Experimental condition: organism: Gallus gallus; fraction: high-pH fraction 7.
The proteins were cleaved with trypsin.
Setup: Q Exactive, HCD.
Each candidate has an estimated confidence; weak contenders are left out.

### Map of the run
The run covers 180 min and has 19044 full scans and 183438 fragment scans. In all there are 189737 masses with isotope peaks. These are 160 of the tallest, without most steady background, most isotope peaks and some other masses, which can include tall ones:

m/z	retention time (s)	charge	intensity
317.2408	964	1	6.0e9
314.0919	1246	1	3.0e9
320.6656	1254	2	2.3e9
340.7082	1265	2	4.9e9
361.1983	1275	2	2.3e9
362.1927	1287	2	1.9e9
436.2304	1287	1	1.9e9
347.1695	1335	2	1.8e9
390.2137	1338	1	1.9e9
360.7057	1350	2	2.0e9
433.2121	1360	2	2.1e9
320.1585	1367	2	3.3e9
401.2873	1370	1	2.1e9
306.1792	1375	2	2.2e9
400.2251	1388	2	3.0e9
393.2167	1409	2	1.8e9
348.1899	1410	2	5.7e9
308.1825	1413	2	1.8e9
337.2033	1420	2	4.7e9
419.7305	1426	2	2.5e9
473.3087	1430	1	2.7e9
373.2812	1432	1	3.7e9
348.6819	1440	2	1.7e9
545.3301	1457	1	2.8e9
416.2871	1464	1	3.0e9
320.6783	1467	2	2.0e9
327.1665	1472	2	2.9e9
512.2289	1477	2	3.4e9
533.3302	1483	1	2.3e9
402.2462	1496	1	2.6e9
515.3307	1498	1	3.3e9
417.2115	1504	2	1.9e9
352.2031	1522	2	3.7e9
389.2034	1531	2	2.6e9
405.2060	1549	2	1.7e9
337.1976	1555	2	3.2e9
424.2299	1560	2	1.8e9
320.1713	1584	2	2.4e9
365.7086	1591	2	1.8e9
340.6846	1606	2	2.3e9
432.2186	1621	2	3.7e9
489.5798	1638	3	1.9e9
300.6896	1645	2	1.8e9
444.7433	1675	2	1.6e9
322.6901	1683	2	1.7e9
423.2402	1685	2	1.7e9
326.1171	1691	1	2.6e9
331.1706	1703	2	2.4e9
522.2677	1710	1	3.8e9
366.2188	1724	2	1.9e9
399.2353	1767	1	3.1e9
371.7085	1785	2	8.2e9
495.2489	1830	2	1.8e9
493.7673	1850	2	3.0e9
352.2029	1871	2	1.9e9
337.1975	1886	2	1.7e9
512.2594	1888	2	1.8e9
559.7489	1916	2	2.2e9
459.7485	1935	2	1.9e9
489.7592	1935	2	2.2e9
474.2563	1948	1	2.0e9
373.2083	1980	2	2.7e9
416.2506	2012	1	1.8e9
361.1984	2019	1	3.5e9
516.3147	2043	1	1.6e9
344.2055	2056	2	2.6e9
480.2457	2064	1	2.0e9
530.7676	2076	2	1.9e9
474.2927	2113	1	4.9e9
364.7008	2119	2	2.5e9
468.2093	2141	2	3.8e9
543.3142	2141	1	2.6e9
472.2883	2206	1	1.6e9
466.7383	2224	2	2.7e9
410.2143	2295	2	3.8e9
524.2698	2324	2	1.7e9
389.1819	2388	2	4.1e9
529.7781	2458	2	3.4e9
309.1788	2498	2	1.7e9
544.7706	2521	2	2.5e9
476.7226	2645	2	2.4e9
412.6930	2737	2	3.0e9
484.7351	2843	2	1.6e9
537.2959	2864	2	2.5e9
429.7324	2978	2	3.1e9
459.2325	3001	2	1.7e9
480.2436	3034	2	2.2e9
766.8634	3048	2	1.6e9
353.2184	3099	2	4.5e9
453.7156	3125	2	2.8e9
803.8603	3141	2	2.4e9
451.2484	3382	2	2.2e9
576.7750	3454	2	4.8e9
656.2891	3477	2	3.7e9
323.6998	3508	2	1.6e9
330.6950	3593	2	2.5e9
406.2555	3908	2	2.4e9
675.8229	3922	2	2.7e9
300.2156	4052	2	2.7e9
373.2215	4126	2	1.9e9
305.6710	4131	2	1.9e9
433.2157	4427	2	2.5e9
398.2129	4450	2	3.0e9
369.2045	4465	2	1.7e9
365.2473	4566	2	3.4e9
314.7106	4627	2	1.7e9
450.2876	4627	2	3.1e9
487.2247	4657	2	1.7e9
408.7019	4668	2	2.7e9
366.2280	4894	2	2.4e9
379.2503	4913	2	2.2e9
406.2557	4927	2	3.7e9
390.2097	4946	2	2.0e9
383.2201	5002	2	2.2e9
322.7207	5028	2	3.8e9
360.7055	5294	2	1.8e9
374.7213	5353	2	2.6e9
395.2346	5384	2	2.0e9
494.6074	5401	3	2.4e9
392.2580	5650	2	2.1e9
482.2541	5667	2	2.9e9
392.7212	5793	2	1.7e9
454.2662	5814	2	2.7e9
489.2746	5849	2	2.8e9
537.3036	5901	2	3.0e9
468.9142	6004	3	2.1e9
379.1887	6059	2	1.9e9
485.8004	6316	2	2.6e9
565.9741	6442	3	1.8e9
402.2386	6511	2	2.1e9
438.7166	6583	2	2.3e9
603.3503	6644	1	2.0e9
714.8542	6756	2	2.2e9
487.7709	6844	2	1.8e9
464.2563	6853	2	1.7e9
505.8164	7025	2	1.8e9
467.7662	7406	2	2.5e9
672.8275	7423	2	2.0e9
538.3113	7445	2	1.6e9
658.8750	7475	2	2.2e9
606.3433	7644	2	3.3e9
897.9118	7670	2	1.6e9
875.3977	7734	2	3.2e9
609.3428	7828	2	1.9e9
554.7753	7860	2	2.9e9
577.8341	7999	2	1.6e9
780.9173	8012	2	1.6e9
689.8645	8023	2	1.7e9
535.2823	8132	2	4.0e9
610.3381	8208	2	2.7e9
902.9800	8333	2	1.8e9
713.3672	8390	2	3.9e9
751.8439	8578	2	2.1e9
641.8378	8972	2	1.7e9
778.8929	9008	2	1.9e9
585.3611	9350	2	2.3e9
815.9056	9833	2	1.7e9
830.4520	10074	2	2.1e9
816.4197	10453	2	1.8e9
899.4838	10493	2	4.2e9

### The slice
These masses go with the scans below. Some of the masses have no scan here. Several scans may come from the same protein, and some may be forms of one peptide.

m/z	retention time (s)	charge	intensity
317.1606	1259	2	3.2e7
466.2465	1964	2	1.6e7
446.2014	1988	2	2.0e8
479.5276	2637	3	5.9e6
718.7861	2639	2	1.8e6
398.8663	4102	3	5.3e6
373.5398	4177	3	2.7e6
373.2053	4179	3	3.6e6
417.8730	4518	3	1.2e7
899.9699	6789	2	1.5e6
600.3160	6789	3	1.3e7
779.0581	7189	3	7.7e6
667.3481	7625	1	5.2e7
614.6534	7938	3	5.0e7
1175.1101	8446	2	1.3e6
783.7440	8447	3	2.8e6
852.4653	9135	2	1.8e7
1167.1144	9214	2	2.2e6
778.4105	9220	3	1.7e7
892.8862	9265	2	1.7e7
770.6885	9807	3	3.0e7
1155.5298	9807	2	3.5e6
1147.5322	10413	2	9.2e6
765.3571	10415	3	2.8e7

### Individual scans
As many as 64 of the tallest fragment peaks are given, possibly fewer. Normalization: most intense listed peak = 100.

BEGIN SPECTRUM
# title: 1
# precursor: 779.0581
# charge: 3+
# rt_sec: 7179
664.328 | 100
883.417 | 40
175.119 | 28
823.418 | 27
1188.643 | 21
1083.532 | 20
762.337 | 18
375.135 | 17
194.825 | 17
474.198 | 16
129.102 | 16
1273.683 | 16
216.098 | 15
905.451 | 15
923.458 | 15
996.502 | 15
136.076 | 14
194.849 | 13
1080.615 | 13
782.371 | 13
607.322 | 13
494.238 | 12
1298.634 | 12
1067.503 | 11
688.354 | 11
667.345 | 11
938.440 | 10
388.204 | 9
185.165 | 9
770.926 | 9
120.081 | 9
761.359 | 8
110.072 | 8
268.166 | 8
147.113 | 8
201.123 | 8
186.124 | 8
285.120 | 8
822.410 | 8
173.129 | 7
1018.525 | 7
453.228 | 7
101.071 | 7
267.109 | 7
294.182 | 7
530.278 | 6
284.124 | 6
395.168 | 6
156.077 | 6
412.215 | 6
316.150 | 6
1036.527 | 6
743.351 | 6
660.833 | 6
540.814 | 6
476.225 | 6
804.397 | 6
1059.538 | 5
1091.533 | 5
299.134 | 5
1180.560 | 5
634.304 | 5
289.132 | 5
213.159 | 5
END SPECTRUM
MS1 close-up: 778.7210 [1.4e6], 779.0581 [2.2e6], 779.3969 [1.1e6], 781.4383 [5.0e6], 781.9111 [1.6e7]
First choice: EHQVISQTISQSITDSNTAFK at M+1 (confidence 99%)
From: Cingulin like 1 (CGNL1, A0A8V0ZUJ6)
What each peak is:
mz,ion
147.113,y1
294.182,y2
667.345,y6
782.371,y7
883.417,y8
996.502,y9
1083.532,y10
1298.634,y12
267.109,b2
395.168,b3
494.238,b4
607.322,b5
822.410,b7
923.458,b8
129.102,y1-H2O
476.225,b4-H2O
804.397,b7-H2O
905.451,b8-H2O
453.228,b8-H2O++
1018.525,b9-H2O
660.833,b12-H2O++
101.071,immonium Q
110.072,immonium H
120.081,immonium F
823.418,b7 isotope

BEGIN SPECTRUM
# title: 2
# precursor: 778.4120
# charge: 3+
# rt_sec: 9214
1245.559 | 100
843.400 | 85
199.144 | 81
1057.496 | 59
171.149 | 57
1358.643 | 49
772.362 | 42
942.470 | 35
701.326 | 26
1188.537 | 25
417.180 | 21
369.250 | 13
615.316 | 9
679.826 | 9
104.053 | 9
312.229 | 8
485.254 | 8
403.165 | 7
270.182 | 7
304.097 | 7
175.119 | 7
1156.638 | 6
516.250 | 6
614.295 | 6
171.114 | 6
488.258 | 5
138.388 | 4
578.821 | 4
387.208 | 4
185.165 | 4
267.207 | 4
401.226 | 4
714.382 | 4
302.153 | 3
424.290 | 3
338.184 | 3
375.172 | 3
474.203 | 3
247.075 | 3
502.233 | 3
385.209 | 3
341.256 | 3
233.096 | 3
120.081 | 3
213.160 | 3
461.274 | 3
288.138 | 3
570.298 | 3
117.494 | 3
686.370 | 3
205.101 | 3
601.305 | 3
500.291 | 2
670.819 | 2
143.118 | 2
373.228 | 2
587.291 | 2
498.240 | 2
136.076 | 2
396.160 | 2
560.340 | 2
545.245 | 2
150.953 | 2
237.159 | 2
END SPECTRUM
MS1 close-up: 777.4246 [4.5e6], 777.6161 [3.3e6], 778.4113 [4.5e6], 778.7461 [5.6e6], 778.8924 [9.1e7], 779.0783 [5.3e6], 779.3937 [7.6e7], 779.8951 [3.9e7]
First choice: TMYIAGQIGIEPSNGQLVSGGIK (confidence 60%); else something unlisted (confidence 40%)
From: Reactive intermediate imine deaminase A homolog (RIDA, A0A8V0YE93), if the peptide is right
What each peak is:
mz,ion
461.274,y5
560.340,y6
1156.638,y12
578.821,y12++
233.096,b2
396.160,b3
205.101,a2
104.053,immonium M
136.076,immonium Y
Probable second peptide in the scan: VVIGMDVAASEFYR (2+), giving y1 175.119, b2 199.144, b3 312.229, y2 338.184, b4 369.250, y3 485.254, b5 500.291, y4 614.295, b6 615.316, y5 701.326, y6 772.362, y7 843.400, y8 942.470, y9 1057.496, y10 1188.537, y11 1245.559, y12 1358.643

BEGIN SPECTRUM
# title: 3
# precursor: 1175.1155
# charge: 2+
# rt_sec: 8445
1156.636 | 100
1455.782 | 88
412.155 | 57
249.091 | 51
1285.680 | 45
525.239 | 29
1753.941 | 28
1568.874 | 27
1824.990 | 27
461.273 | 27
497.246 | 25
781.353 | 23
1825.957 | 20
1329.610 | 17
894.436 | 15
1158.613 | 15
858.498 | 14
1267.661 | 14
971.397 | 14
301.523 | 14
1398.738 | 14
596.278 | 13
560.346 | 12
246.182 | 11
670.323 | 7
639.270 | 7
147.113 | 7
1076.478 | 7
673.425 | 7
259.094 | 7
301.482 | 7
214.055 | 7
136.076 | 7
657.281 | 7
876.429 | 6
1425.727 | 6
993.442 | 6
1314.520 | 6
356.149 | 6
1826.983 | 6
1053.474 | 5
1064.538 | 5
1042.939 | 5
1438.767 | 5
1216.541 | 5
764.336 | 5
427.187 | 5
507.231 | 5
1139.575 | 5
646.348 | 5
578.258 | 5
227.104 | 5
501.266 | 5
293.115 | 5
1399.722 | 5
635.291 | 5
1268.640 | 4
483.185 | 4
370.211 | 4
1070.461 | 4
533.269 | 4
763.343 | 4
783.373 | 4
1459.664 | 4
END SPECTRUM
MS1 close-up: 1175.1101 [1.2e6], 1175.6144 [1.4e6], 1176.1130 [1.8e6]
First choice: TM(ox)YIAGQIGIEPSNGQLVSGGIK (confidence 90%)
From: Reactive intermediate imine deaminase A homolog (RIDA, A0A8V0YE93)
What each peak is:
mz,ion
147.113,y1
461.273,y5
560.346,y6
673.425,y7
858.498,y9
1156.636,y12
1285.680,y13
1455.782,y15
1568.874,y16
1753.941,y18
1824.990,y19
249.091,b2
412.155,b3
525.239,b4
596.278,b5
781.353,b7
894.436,b8
1064.538,b10
1267.661,y13-H2O
1268.640,y13-NH3
1438.767,y15-NH3
507.231,b4-H2O
578.258,b5-H2O
635.291,b6-H2O
763.343,b7-H2O
764.336,b7-NH3
876.429,b8-H2O
497.246,a4
227.104,int(EP)
370.211,int(IAGQ)
136.076,immonium Y

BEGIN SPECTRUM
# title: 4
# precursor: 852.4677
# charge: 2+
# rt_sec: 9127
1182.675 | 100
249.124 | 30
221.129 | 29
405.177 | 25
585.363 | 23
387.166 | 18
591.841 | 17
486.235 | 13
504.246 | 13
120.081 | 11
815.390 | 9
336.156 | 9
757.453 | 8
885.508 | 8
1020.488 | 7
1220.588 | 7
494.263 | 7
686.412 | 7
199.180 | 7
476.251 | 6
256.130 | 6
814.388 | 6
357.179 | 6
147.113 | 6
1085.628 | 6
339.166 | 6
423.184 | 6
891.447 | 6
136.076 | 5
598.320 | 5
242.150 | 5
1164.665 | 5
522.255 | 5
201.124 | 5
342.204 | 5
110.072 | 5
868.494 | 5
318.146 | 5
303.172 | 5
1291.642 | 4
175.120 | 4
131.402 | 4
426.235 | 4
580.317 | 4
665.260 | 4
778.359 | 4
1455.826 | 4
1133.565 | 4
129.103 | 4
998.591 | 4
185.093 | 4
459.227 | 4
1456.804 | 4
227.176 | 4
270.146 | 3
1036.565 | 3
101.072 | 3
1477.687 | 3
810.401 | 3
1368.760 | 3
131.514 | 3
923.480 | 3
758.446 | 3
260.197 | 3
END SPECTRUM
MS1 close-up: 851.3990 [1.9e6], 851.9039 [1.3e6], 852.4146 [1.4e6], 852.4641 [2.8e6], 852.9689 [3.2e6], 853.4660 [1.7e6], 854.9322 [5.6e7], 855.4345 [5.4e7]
First choice: TFSSVPSIQATPDLLK (confidence 99%)
From: Cingulin like 1 (CGNL1, A0A8V0ZUJ6)
What each peak is:
mz,ion
147.113,y1
260.197,y2
585.363,y5
686.412,y6
757.453,y7
885.508,y8
998.591,y9
1085.628,y10
1182.675,y11
591.841,y11++
1455.826,y14
249.124,b2
336.156,b3
423.184,b4
522.255,b5
129.103,y1-H2O
1164.665,y11-H2O
318.146,b3-H2O
405.177,b4-H2O
504.246,b5-H2O
221.129,a2
494.263,a5
185.093,int(PS)
199.180,int(LL-CO)
201.124,int(SI)
227.176,int(LL)
242.150,int(IQ)
270.146,int(ATP)
342.204,int(DLL)
426.235,int(PSIQ)
598.320,int(PSIQAT)
101.072,immonium Q
120.081,immonium F

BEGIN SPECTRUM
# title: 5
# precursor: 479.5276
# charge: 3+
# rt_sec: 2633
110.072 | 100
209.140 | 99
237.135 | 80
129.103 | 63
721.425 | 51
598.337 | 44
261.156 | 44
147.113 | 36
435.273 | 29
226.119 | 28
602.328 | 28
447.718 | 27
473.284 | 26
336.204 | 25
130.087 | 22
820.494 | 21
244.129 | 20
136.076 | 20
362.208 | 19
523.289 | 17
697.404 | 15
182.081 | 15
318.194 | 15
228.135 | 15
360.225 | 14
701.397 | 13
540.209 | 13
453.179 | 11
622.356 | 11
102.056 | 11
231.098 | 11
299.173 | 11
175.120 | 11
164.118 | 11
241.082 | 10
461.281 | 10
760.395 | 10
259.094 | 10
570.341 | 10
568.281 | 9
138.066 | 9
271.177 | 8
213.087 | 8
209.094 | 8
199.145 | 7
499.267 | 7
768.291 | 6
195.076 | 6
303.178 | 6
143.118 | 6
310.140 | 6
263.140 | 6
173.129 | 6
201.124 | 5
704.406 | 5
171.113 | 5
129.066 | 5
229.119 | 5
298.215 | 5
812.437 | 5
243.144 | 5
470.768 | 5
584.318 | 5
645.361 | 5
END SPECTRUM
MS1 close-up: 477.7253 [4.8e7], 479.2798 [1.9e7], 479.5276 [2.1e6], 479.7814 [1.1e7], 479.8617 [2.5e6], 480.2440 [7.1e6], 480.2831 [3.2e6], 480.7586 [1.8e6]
First choice: EEVSSHDMEMDK (confidence 90%)
From: Cingulin like 1 (CGNL1, A0A8V0ZUJ6)
What each peak is:
mz,ion
147.113,y1
768.291,y6
453.179,y7++
540.209,y9++
259.094,b2
129.103,y1-H2O
130.087,y1-NH3
244.129,y2-H2O
241.082,b2-H2O
102.056,a1
231.098,a2
110.072,immonium H
Probable second peptide in the scan: HVVVYVNK (2+), giving b2 237.135, y2 261.156, b3 336.204, y3 360.225, b4 435.273, y4 523.289, b5 598.337, y5 622.356, b6 697.404, y6 721.425, y7 820.494

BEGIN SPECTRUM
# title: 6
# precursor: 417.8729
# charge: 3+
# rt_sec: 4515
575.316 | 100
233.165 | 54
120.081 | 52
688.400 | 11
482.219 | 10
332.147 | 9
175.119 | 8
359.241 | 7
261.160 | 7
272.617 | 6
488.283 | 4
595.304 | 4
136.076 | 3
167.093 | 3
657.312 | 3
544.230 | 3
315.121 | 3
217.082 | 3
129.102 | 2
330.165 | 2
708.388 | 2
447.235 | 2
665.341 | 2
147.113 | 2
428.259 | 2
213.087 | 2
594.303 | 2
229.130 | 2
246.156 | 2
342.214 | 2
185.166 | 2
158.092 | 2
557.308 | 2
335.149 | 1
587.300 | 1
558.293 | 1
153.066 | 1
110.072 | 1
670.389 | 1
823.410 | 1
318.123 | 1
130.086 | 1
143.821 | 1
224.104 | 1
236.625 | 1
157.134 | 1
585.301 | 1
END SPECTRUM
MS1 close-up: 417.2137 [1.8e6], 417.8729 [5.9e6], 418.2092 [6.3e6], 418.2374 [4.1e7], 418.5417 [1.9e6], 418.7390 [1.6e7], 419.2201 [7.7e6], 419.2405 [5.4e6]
First choice: HH(cam)PDLIFC(cam)R (confidence 40%); else H(cam)HPDLIFC(cam)R (confidence 20%); else (cam)-HHPDLIFC(cam)R (confidence 15%); else something unlisted (confidence 25%)
From: PHD finger-like domain-containing protein 5A (Phf5a, Q9VMC8, Drosophila melanogaster), if the peptide is right
What each peak is (best match):
mz,ion
175.119,y1
335.149,y2
482.219,y3
595.304,y4
708.388,y5
823.410,y6
332.147,b2
544.230,b4
272.617,b4++
657.312,b5
158.092,y1-NH3
318.123,y2-NH3
110.072,immonium H
120.081,immonium F

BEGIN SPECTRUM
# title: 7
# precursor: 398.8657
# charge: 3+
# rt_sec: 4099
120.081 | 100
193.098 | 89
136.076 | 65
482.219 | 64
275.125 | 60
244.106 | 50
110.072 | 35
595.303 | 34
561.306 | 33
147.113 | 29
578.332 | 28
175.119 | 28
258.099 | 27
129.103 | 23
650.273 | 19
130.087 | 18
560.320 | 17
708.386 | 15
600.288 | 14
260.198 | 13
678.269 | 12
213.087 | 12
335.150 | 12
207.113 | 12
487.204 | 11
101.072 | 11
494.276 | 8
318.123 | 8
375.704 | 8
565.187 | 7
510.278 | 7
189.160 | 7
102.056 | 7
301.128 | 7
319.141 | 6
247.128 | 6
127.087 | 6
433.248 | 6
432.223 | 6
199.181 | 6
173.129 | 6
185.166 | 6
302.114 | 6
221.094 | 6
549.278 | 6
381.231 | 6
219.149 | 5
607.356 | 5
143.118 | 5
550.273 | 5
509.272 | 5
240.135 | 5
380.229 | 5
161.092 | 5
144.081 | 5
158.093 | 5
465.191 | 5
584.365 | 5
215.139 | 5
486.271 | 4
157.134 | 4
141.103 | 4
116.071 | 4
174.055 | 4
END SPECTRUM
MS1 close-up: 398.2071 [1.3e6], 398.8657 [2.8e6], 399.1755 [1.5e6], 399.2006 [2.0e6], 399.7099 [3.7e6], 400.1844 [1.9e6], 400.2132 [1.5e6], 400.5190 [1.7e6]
First choice: HHPDLIFC(cam)R (confidence 99%)
From: PHD finger-like domain-containing protein 5A (Phf5a, Q9VMC8, Drosophila melanogaster)
What each peak is:
mz,ion
175.119,y1
335.150,y2
482.219,y3
595.303,y4
708.386,y5
275.125,b2
487.204,b4
244.106,b4++
600.288,b5
158.093,y1-NH3
318.123,y2-NH3
465.191,y3-NH3
247.128,a2
213.087,int(PD)
110.072,immonium H
120.081,immonium F

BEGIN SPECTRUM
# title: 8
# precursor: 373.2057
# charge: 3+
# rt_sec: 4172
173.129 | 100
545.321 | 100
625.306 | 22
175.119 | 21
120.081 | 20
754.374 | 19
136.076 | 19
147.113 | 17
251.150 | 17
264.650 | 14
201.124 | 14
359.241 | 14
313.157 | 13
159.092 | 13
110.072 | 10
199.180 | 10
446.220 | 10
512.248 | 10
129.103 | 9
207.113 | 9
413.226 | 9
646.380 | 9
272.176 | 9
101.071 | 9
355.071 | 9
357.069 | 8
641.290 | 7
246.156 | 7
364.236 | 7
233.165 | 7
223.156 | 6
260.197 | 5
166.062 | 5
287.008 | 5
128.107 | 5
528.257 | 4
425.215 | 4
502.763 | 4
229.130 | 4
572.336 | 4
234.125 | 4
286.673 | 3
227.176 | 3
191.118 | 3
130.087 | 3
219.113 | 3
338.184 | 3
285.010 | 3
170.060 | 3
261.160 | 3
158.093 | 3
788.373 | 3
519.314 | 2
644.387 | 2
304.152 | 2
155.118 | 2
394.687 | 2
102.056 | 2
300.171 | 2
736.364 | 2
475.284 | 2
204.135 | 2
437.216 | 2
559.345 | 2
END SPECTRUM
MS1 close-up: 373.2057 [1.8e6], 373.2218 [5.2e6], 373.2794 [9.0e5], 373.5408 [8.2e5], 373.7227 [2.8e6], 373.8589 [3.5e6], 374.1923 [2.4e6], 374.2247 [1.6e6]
First choice: ILHLESSYR (confidence 99%)
From: Cingulin like 1 (CGNL1, A0A8V0ZUJ6)
What each peak is:
mz,ion
175.119,y1
338.184,y2
425.215,y3
512.248,y4
641.290,y5
754.374,y6
446.220,y7++
502.763,y8++
227.176,b2
364.236,b3
158.093,y1-NH3
736.364,y6-H2O
437.216,y7-H2O++
199.180,a2
102.056,immonium E
110.072,immonium H
136.076,immonium Y
Probable second peptide in the scan: LFAYPDTHR (3+), giving b2 261.160, y3 413.226, y4 528.257, y5 625.306, y6 788.373

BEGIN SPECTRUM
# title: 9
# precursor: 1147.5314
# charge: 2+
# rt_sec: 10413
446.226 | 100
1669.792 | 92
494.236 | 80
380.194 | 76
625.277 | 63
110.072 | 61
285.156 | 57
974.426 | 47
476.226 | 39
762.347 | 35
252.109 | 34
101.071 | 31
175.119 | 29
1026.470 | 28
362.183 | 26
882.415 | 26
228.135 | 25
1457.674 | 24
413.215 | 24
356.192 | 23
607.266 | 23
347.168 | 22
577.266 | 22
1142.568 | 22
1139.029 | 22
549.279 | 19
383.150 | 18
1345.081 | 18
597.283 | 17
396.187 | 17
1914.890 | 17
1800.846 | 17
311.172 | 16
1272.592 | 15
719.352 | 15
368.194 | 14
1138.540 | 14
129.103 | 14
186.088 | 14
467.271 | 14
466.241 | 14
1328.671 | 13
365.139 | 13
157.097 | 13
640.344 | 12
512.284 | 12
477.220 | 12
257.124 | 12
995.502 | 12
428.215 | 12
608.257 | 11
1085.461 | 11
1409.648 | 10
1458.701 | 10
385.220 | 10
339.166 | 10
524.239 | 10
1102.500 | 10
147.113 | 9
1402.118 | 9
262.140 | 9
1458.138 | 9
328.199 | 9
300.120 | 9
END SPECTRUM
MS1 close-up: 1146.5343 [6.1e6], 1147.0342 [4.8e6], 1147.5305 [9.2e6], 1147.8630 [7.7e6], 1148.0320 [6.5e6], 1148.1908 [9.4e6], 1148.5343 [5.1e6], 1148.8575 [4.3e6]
First choice: ELHNMPDESVFIYC(cam)LVGDR (confidence 99%)
From: Thioredoxin domain-containing protein 17 (TXNDC17, A0A8V1AMY7)
What each peak is:
mz,ion
175.119,y1
347.168,y3
719.352,y6
882.415,y7
995.502,y8
1142.568,y9
1328.671,y11
1669.792,y14
1800.846,y15
1914.890,y16
1026.470,y17++
380.194,b3
494.236,b4
625.277,b5
362.183,b3-H2O
476.226,b4-H2O
607.266,b5-H2O
608.257,b5-NH3
466.241,a4
597.283,a5
1138.540,p-H2O++
1139.029,p-NH3++
129.103,int(VG-CO)
157.097,int(VG)
252.109,int(HN)
383.150,int(HNM)
110.072,immonium H

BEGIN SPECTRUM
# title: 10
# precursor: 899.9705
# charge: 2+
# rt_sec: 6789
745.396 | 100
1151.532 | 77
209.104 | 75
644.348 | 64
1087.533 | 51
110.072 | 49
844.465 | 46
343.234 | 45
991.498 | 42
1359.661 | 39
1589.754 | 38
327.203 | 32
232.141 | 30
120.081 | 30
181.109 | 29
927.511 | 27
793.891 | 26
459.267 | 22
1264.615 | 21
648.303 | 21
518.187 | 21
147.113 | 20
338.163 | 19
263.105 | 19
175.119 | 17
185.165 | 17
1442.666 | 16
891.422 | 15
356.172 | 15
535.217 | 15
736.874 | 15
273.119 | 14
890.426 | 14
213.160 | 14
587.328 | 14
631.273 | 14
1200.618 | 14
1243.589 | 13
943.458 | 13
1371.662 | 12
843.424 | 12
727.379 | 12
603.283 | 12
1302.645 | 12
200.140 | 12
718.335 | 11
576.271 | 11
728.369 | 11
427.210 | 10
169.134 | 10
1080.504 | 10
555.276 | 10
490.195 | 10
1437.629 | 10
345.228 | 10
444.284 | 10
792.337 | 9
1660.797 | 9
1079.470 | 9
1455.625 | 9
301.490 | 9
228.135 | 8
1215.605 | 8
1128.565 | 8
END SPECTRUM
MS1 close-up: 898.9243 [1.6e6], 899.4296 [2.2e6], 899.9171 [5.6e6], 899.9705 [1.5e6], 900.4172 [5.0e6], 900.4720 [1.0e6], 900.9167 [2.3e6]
First choice: IVNLGSSK(cam)TDLFYER (confidence 90%)
From: PHD finger-like domain-containing protein 5A (Phf5a, Q9VMC8, Drosophila melanogaster)
What each peak is:
mz,ion
175.119,y1
727.379,y5
943.458,y7
1128.565,y8
1215.605,y9
1302.645,y10
1359.661,y11
736.874,y12++
793.891,y13++
843.424,y14++
213.160,b2
327.203,b3
728.369,y12-NH3++
185.165,a2
120.081,immonium F

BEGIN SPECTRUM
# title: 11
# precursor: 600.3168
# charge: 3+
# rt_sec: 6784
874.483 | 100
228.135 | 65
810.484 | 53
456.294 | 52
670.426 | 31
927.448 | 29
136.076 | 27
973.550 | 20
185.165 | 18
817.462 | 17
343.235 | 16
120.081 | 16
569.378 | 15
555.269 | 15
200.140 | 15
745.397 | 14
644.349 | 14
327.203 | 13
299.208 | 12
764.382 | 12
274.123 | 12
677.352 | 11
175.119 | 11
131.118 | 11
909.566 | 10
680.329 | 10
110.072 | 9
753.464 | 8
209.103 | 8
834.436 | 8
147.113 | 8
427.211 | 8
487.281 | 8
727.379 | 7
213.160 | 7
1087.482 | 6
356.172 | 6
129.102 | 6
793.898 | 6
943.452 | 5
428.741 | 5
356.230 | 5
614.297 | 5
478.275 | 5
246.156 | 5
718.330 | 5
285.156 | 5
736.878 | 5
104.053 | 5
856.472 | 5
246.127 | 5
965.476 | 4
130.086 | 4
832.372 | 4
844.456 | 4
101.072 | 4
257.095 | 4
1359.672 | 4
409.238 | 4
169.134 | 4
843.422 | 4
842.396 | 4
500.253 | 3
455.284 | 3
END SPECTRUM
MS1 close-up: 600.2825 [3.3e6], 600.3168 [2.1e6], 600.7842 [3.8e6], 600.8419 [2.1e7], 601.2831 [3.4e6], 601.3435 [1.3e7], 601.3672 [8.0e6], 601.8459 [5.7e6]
The same neutral mass as scan 10, in a different charge state and at about the same time. Shared peaks include that scan's b3, y1, y5, y7, y11, y12++, y13++ and y14++.
First choice: IVNLGSSK(cam)TDLFYER (confidence 70%); else something unlisted (confidence 30%)
From: PHD finger-like domain-containing protein 5A (Phf5a, Q9VMC8, Drosophila melanogaster), if the peptide is right
What each peak is:
mz,ion
175.119,y1
614.297,y4
727.379,y5
842.396,y6
943.452,y7
1359.672,y11
680.329,y11++
736.878,y12++
793.898,y13++
843.422,y14++
213.160,b2
327.203,b3
856.472,b8
428.741,b8++
834.436,y14-H2O++
185.165,a2
299.208,a3
285.156,int(NLG)
120.081,immonium F
136.076,immonium Y

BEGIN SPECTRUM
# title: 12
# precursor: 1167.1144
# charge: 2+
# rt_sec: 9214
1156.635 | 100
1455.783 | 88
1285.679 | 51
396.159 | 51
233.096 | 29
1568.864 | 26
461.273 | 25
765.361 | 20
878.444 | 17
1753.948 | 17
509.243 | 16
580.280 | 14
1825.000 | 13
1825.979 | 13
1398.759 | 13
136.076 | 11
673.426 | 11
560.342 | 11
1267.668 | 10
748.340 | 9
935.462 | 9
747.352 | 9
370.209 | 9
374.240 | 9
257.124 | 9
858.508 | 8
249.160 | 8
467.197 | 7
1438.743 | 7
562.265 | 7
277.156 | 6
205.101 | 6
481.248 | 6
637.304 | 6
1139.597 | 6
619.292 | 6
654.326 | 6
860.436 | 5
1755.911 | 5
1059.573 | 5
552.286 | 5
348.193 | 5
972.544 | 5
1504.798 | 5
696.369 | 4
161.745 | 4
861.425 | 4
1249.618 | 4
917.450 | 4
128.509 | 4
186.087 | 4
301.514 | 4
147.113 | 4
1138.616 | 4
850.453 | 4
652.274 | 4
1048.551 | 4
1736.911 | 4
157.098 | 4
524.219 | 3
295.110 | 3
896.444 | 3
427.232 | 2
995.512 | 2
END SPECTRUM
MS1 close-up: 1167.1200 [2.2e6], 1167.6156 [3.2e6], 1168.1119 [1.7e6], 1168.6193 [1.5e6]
Against scan 3, this peptide measures about 16.00 Da lighter. Shared peaks include that scan's y7, y9, y12, y13, y15, y16, y18 and y19. Shifted by that mass: scan 3's b2 to 233.096, b3 to 396.159, b4 to 509.243, b5 to 580.280, b7 to 765.361.
First choice: TMYIAGQIGIEPSNGQLVSGGIK (confidence 99%)
From: Reactive intermediate imine deaminase A homolog (RIDA, A0A8V0YE93)
What each peak is:
mz,ion
147.113,y1
374.240,y4
461.273,y5
560.342,y6
673.426,y7
858.508,y9
972.544,y10
1059.573,y11
1156.635,y12
1285.679,y13
1398.759,y14
1455.783,y15
1568.864,y16
1753.948,y18
1825.000,y19
233.096,b2
396.159,b3
509.243,b4
580.280,b5
637.304,b6
765.361,b7
878.444,b8
935.462,b9
1048.551,b10
1138.616,y12-H2O
1139.597,y12-NH3
1267.668,y13-H2O
1438.743,y15-NH3
1736.911,y18-NH3
562.265,b5-H2O
619.292,b6-H2O
747.352,b7-H2O
748.340,b7-NH3
860.436,b8-H2O
861.425,b8-NH3
917.450,b9-H2O
205.101,a2
481.248,a4
552.286,a5
850.453,a8
186.087,int(GQ)
249.160,int(YI-CO)
257.124,int(AGQ)
277.156,int(YI)
295.110,int(MY)
348.193,int(YIA)
370.209,int(IAGQ)
136.076,immonium Y

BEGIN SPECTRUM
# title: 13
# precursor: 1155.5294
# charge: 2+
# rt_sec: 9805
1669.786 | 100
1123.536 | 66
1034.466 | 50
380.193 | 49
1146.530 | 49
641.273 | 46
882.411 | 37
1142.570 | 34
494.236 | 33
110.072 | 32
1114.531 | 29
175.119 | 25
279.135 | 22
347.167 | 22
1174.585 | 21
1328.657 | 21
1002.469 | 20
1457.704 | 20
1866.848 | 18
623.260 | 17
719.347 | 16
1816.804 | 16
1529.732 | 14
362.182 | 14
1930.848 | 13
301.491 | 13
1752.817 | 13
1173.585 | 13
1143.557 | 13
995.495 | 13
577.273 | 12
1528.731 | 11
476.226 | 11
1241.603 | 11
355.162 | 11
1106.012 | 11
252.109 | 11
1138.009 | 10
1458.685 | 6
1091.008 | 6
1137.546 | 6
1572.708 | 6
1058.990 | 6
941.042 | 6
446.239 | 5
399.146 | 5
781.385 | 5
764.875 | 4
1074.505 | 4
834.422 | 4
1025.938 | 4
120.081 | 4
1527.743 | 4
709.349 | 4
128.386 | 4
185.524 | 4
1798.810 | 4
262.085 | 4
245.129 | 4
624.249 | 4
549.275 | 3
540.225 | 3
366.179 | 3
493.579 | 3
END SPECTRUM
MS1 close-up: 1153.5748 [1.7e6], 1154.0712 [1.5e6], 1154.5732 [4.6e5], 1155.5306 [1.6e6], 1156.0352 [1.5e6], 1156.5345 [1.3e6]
Relative to scan 9, this peptide measures about 16.00 Da heavier. Shared peaks include that scan's y1, y3, y6, y7, y8, y9, y11 and y14. Shifted by that mass, divided by the ion's charge: that scan's b5 to 641.273, y15 to 1816.804, y16 to 1930.848, y17++ to 1034.466.
First choice: ELHNM(ox)PDESVFIYC(cam)LVGDR (confidence 99%)
From: Thioredoxin domain-containing protein 17 (TXNDC17, A0A8V1AMY7)
What each peak is:
mz,ion
175.119,y1
347.167,y3
446.239,y4
719.347,y6
882.411,y7
995.495,y8
1142.570,y9
1328.657,y11
1457.704,y12
1669.786,y14
1816.804,y15
1930.848,y16
1034.466,y17++
1091.008,y18++
380.193,b3
494.236,b4
641.273,b5
1752.817,y15-CH4SO
1798.810,y15-H2O
1002.469,y17-CH4SO++
1025.938,y17-NH3++
362.182,b3-H2O
476.226,b4-H2O
577.273,b5-CH4SO
623.260,b5-H2O
624.249,b5-NH3
1123.536,p-CH4SO++
1146.530,p-H2O++
252.109,int(HN)
262.085,int(NM(ox))
399.146,int(HNM(ox))
110.072,immonium H
120.081,immonium F

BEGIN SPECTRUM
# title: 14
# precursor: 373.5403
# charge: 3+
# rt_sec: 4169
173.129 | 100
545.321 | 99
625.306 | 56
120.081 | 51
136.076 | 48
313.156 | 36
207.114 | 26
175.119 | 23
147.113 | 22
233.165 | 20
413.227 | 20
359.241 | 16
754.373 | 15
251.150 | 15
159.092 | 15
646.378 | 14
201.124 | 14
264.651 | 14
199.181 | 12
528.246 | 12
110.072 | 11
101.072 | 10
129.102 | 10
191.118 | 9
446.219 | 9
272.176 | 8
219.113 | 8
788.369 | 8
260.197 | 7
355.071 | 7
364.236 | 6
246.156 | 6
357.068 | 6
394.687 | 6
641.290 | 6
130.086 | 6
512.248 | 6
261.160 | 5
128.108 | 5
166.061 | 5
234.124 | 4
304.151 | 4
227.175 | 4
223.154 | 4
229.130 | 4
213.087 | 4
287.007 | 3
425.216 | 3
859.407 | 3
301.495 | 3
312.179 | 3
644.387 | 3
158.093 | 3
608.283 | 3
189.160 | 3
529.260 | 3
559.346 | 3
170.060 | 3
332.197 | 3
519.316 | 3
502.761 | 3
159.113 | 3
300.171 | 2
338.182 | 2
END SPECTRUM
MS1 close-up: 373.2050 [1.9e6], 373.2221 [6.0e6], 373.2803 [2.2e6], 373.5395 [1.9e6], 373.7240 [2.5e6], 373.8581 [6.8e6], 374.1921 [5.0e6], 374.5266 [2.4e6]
First choice: ILHLESSYR at M+1 (confidence 99%)
From: Cingulin like 1 (CGNL1, A0A8V0ZUJ6)
What each peak is:
mz,ion
175.119,y1
338.182,y2
425.216,y3
512.248,y4
641.290,y5
754.373,y6
446.219,y7++
502.761,y8++
227.175,b2
364.236,b3
158.093,y1-NH3
199.181,a2
110.072,immonium H
136.076,immonium Y

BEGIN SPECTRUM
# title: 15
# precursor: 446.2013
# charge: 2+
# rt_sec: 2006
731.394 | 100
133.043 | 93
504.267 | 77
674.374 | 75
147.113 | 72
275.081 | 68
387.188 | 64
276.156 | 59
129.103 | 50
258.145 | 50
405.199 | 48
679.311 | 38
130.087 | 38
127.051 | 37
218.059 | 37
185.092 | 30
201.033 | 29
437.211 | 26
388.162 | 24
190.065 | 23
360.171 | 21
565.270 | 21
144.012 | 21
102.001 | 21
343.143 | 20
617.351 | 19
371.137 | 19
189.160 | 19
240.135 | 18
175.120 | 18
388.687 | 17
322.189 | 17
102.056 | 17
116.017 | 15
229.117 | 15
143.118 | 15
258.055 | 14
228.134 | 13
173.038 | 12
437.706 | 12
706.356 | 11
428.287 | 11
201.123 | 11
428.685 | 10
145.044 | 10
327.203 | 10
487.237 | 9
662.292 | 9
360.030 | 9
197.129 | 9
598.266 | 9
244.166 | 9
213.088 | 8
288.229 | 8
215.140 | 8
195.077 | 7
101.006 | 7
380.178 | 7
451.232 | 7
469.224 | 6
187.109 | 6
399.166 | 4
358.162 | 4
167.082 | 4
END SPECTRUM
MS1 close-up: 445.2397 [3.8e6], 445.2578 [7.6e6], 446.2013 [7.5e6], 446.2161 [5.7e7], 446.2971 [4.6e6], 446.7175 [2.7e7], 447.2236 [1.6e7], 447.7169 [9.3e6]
First choice: DPNNEFR (confidence 90%)
From: Thioredoxin domain-containing protein 17 (TXNDC17, A0A8V1AMY7)
What each peak is:
mz,ion
175.120,y1
322.189,y2
451.232,y3
565.270,y4
679.311,y5
388.687,y6++
213.088,b2
662.292,y5-NH3
380.178,y6-NH3++
195.077,b2-H2O
185.092,a2
102.056,immonium E
Probable second peptide in the scan: C(cam)GGLVEEK (2+), giving y1 147.113, b2 218.059, b3 275.081, y2 276.156, y3 405.199, b5 487.237, y4 504.267, y5 617.351, y6 674.374, y7 731.394

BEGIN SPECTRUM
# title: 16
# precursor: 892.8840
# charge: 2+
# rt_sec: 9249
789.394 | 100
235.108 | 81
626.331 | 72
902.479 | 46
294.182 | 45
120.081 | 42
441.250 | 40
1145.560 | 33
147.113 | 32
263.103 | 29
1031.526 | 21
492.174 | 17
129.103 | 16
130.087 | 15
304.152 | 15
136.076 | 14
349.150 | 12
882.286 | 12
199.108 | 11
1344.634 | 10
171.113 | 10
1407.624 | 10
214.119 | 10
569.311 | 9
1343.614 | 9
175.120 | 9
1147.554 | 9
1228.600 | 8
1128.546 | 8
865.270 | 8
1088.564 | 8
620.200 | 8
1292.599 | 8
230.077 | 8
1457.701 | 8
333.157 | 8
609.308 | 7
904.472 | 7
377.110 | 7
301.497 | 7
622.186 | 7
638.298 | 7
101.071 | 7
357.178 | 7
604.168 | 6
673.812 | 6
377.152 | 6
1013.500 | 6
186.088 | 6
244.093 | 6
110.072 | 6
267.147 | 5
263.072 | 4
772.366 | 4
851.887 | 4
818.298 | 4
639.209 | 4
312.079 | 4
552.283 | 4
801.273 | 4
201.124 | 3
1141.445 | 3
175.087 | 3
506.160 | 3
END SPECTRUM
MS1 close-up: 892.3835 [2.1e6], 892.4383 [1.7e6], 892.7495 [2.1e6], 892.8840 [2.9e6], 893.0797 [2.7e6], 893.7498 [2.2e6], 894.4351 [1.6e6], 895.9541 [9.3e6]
First choice: DFNDM(ox)NEIYGQFFK at M+1 (confidence 99%)
From: Reactive intermediate imine deaminase A homolog (RIDA, A0A8V0YE93)
What each peak is:
mz,ion
147.113,y1
294.182,y2
441.250,y3
569.311,y4
626.331,y5
789.394,y6
902.479,y7
1031.526,y8
1145.560,y9
1292.599,y10
1407.624,y11
263.103,b2
492.174,b4
639.209,b5
882.286,b7
129.103,y1-H2O
130.087,y1-NH3
552.283,y4-NH3
609.308,y5-NH3
772.366,y6-NH3
1013.500,y8-H2O
1128.546,y9-NH3
1228.600,y10-CH4SO
622.186,b5-NH3
818.298,b7-CH4SO
865.270,b7-NH3
235.108,a2
349.150,a3
186.088,int(GQ)
230.077,int(ND)
244.093,int(NE)
263.072,int(DM(ox))
333.157,int(GQF)
357.178,int(NEI)
377.110,int(NDM(ox))
506.160,int(DM(ox)NE)
101.071,immonium Q
120.081,immonium F
136.076,immonium Y

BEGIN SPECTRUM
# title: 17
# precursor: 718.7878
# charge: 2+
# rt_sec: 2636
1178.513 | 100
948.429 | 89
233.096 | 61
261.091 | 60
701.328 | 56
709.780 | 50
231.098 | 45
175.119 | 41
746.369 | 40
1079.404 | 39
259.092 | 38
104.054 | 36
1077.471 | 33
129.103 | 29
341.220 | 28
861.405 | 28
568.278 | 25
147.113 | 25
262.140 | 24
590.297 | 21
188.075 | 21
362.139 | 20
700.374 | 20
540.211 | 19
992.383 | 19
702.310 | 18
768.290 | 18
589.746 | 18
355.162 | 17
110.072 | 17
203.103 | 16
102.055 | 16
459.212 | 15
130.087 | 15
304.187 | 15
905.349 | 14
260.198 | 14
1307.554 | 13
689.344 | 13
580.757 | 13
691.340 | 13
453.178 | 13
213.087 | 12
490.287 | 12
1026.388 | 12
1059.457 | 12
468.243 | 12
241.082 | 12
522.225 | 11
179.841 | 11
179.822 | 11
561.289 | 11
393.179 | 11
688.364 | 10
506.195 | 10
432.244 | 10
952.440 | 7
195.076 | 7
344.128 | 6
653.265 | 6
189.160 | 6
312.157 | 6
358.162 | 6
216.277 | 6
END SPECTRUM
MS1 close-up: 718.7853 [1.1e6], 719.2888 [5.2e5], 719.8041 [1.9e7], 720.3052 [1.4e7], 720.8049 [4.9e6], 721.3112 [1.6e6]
Same neutral mass as scan 5, at another charge and at about the same time. Recurring here: that scan's b2, y1, y6, y7++ and y9++.
First choice: EEVSSHDMEMDK (confidence 99%)
From: Cingulin like 1 (CGNL1, A0A8V0ZUJ6)
What each peak is:
mz,ion
147.113,y1
262.140,y2
393.179,y3
522.225,y4
653.265,y5
768.290,y6
905.349,y7
453.178,y7++
992.383,y8
1079.404,y9
540.211,y9++
589.746,y10++
259.092,b2
358.162,b3
129.103,y1-H2O
130.087,y1-NH3
241.082,b2-H2O
1026.388,b9-H2O
102.055,a1
231.098,a2
709.780,p-H2O++
104.054,immonium M
110.072,immonium H

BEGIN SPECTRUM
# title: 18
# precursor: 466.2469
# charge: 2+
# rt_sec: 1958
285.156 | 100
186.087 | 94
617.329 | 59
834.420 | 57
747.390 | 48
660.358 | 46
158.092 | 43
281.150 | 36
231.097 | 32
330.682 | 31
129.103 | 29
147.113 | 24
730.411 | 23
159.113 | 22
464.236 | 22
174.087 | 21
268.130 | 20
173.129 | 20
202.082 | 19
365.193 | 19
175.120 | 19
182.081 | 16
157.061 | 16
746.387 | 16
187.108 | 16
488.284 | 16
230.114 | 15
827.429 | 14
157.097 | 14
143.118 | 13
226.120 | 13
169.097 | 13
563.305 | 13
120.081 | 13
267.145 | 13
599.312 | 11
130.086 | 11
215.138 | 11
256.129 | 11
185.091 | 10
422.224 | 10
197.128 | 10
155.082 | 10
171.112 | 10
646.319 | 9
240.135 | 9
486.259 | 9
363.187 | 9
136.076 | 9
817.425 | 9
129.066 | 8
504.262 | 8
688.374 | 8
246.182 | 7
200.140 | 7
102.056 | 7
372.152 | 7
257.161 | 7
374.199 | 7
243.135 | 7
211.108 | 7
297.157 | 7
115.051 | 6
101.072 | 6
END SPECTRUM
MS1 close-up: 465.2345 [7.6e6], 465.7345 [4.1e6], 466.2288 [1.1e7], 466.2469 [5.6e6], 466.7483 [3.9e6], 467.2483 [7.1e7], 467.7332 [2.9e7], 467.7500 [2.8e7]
First choice: NSIENQVK (confidence 98%)
From: Cingulin like 1 (CGNL1, A0A8V0ZUJ6)
What each peak is:
mz,ion
147.113,y1
246.182,y2
488.284,y4
617.329,y5
730.411,y6
202.082,b2
129.103,y1-H2O
130.086,y1-NH3
599.312,y5-H2O
297.157,b3-H2O
174.087,a2
101.072,immonium Q
102.056,immonium E

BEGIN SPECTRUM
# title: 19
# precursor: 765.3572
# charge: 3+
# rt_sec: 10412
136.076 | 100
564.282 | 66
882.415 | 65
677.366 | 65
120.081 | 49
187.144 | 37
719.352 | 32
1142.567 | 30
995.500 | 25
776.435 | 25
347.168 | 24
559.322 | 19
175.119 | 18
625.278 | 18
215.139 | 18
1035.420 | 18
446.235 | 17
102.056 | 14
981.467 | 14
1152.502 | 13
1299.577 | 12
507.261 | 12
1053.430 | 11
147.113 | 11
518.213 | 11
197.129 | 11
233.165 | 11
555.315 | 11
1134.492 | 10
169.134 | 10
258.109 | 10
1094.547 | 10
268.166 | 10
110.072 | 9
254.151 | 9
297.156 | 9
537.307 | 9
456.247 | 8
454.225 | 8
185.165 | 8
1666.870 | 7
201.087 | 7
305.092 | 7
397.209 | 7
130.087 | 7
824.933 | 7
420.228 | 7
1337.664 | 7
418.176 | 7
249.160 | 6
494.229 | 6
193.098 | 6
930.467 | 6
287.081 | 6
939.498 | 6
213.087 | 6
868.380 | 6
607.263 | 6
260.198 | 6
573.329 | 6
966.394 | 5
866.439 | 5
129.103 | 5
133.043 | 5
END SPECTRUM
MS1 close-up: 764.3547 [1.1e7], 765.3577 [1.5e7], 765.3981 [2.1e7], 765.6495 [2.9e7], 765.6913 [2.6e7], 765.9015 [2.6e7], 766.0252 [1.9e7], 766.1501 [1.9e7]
The same neutral mass as scan 9, at another charge and at about the same time. Recurring here: that scan's b5, y1, y3, y6, y7, y8 and y9.
First choice: ELHNMPDESVFIYC(cam)LVGDR (confidence 99%)
From: Thioredoxin domain-containing protein 17 (TXNDC17, A0A8V1AMY7)
What each peak is:
mz,ion
175.119,y1
347.168,y3
446.235,y4
559.322,y5
719.352,y6
882.415,y7
995.500,y8
1142.567,y9
625.278,b5
966.394,b8
1053.430,b9
1152.502,b10
1299.577,b11
868.380,b14++
607.263,b5-H2O
1035.420,b9-H2O
518.213,b9-H2O++
1134.492,b10-H2O
102.056,a1
215.139,a2
213.087,int(PD)
110.072,immonium H
120.081,immonium F
133.043,immonium C(cam)
136.076,immonium Y
Probable second peptide in the scan: TLTGTVIDSGDGVTHVIPVAEGYVIGSC(cam)IK (4+), giving y1 147.113, y2 260.198, y3 420.228, y4 507.261, y5 564.282, b6 573.329, y6 677.366, y7 776.435, y8 939.498, b17 1666.870

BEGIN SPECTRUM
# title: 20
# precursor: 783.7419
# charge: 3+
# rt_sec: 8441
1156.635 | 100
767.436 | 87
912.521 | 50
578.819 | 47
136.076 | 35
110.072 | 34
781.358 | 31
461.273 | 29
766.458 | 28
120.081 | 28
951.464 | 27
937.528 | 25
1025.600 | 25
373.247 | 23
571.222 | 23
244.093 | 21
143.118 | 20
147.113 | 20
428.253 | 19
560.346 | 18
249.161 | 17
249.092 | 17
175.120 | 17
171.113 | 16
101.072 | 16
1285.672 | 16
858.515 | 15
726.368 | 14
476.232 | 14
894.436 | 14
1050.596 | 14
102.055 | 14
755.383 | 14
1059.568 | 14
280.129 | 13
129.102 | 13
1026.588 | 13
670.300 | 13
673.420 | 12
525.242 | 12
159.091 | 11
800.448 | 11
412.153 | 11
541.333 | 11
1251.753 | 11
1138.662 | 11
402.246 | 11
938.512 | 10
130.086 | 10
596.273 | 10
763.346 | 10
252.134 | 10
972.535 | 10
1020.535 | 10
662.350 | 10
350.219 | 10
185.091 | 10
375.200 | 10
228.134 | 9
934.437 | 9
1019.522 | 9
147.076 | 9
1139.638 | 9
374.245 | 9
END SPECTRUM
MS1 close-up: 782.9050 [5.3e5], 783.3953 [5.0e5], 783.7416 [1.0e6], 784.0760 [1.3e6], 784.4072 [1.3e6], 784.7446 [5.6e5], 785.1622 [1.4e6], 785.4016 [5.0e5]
Same neutral mass as scan 3, in a different charge state and at about the same time. The peaks in common include that scan's b8, y1, y5, y6, y7, y9, y12 and y13.
First choice: TM(ox)YIAGQIGIEPSNGQLVSGGIK (confidence 99%)
From: Reactive intermediate imine deaminase A homolog (RIDA, A0A8V0YE93)
What each peak is:
mz,ion
147.113,y1
374.245,y4
461.273,y5
560.346,y6
673.420,y7
858.515,y9
972.535,y10
1059.568,y11
1156.635,y12
578.819,y12++
1285.672,y13
249.092,b2
412.153,b3
525.242,b4
596.273,b5
781.358,b7
894.436,b8
951.464,b9
129.102,y1-H2O
130.086,y1-NH3
185.091,b2-CH4SO
763.346,b7-H2O
934.437,b9-NH3
228.134,int(GGI)
428.253,int(QLVS)
101.072,immonium Q
102.055,immonium E
136.076,immonium Y

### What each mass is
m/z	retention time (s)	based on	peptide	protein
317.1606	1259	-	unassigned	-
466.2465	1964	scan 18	NSIENQVK	CGNL1
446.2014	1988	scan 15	DPNNEFR	TXNDC17
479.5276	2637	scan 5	EEVSSHDMEMDK	CGNL1
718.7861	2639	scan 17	EEVSSHDMEMDK	CGNL1
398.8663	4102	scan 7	HHPDLIFC(cam)R	Phf5a
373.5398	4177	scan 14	ILHLESSYR at M+1	CGNL1
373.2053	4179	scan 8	ILHLESSYR	CGNL1
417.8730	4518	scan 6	HH(cam)PDLIFC(cam)R (only a guess)	Phf5a, if the peptide is right
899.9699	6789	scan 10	IVNLGSSK(cam)TDLFYER	Phf5a
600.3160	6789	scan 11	IVNLGSSK(cam)TDLFYER (uncertain)	Phf5a, if the peptide is right
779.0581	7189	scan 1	EHQVISQTISQSITDSNTAFK at M+1	CGNL1
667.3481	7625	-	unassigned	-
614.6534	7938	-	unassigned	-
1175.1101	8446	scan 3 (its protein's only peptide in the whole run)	TM(ox)YIAGQIGIEPSNGQLVSGGIK	RIDA (rests on one peptide)
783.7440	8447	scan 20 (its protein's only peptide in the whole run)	TM(ox)YIAGQIGIEPSNGQLVSGGIK	RIDA (rests on one peptide)
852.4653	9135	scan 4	TFSSVPSIQATPDLLK	CGNL1
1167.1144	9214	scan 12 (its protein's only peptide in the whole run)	TMYIAGQIGIEPSNGQLVSGGIK	RIDA (rests on one peptide)
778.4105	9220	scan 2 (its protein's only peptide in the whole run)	TMYIAGQIGIEPSNGQLVSGGIK (uncertain)	RIDA, if the peptide is right (rests on one peptide)
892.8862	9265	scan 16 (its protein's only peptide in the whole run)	DFNDM(ox)NEIYGQFFK at M+1	RIDA (rests on one peptide)
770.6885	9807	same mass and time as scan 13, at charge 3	ELHNM(ox)PDESVFIYC(cam)LVGDR	TXNDC17
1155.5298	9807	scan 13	ELHNM(ox)PDESVFIYC(cam)LVGDR	TXNDC17
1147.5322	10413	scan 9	ELHNMPDESVFIYC(cam)LVGDR	TXNDC17
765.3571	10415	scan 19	ELHNMPDESVFIYC(cam)LVGDR	TXNDC17

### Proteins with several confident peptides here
- Scans 1, 4, 5, 8, 14, 17 and 18: 5 peptides of Cingulin like 1 (CGNL1, A0A8V0ZUJ6). These scans cover residues 72-92, 519-534, 758-769, 807-814 and 1122-1130 of its 1294 residues.
- Scans 3, 12, 16 and 20: 2 peptides of Reactive intermediate imine deaminase A homolog (RIDA, A0A8V0YE93). These scans cover residues 32-54 and 90-103 of its 141 residues. Scan 2 may belong here too.
- Scans 7 and 10: 2 peptides of PHD finger-like domain-containing protein 5A (Phf5a, Q9VMC8, Drosophila melanogaster). These scans cover residues 4-12 and 88-102 of its 111 residues. Scans 6 and 11 may belong here too.
- Scans 9, 13, 15 and 19: 2 peptides of Thioredoxin domain-containing protein 17 (TXNDC17, A0A8V1AMY7). These scans cover residues 52-70 and 75-81 of its 119 residues.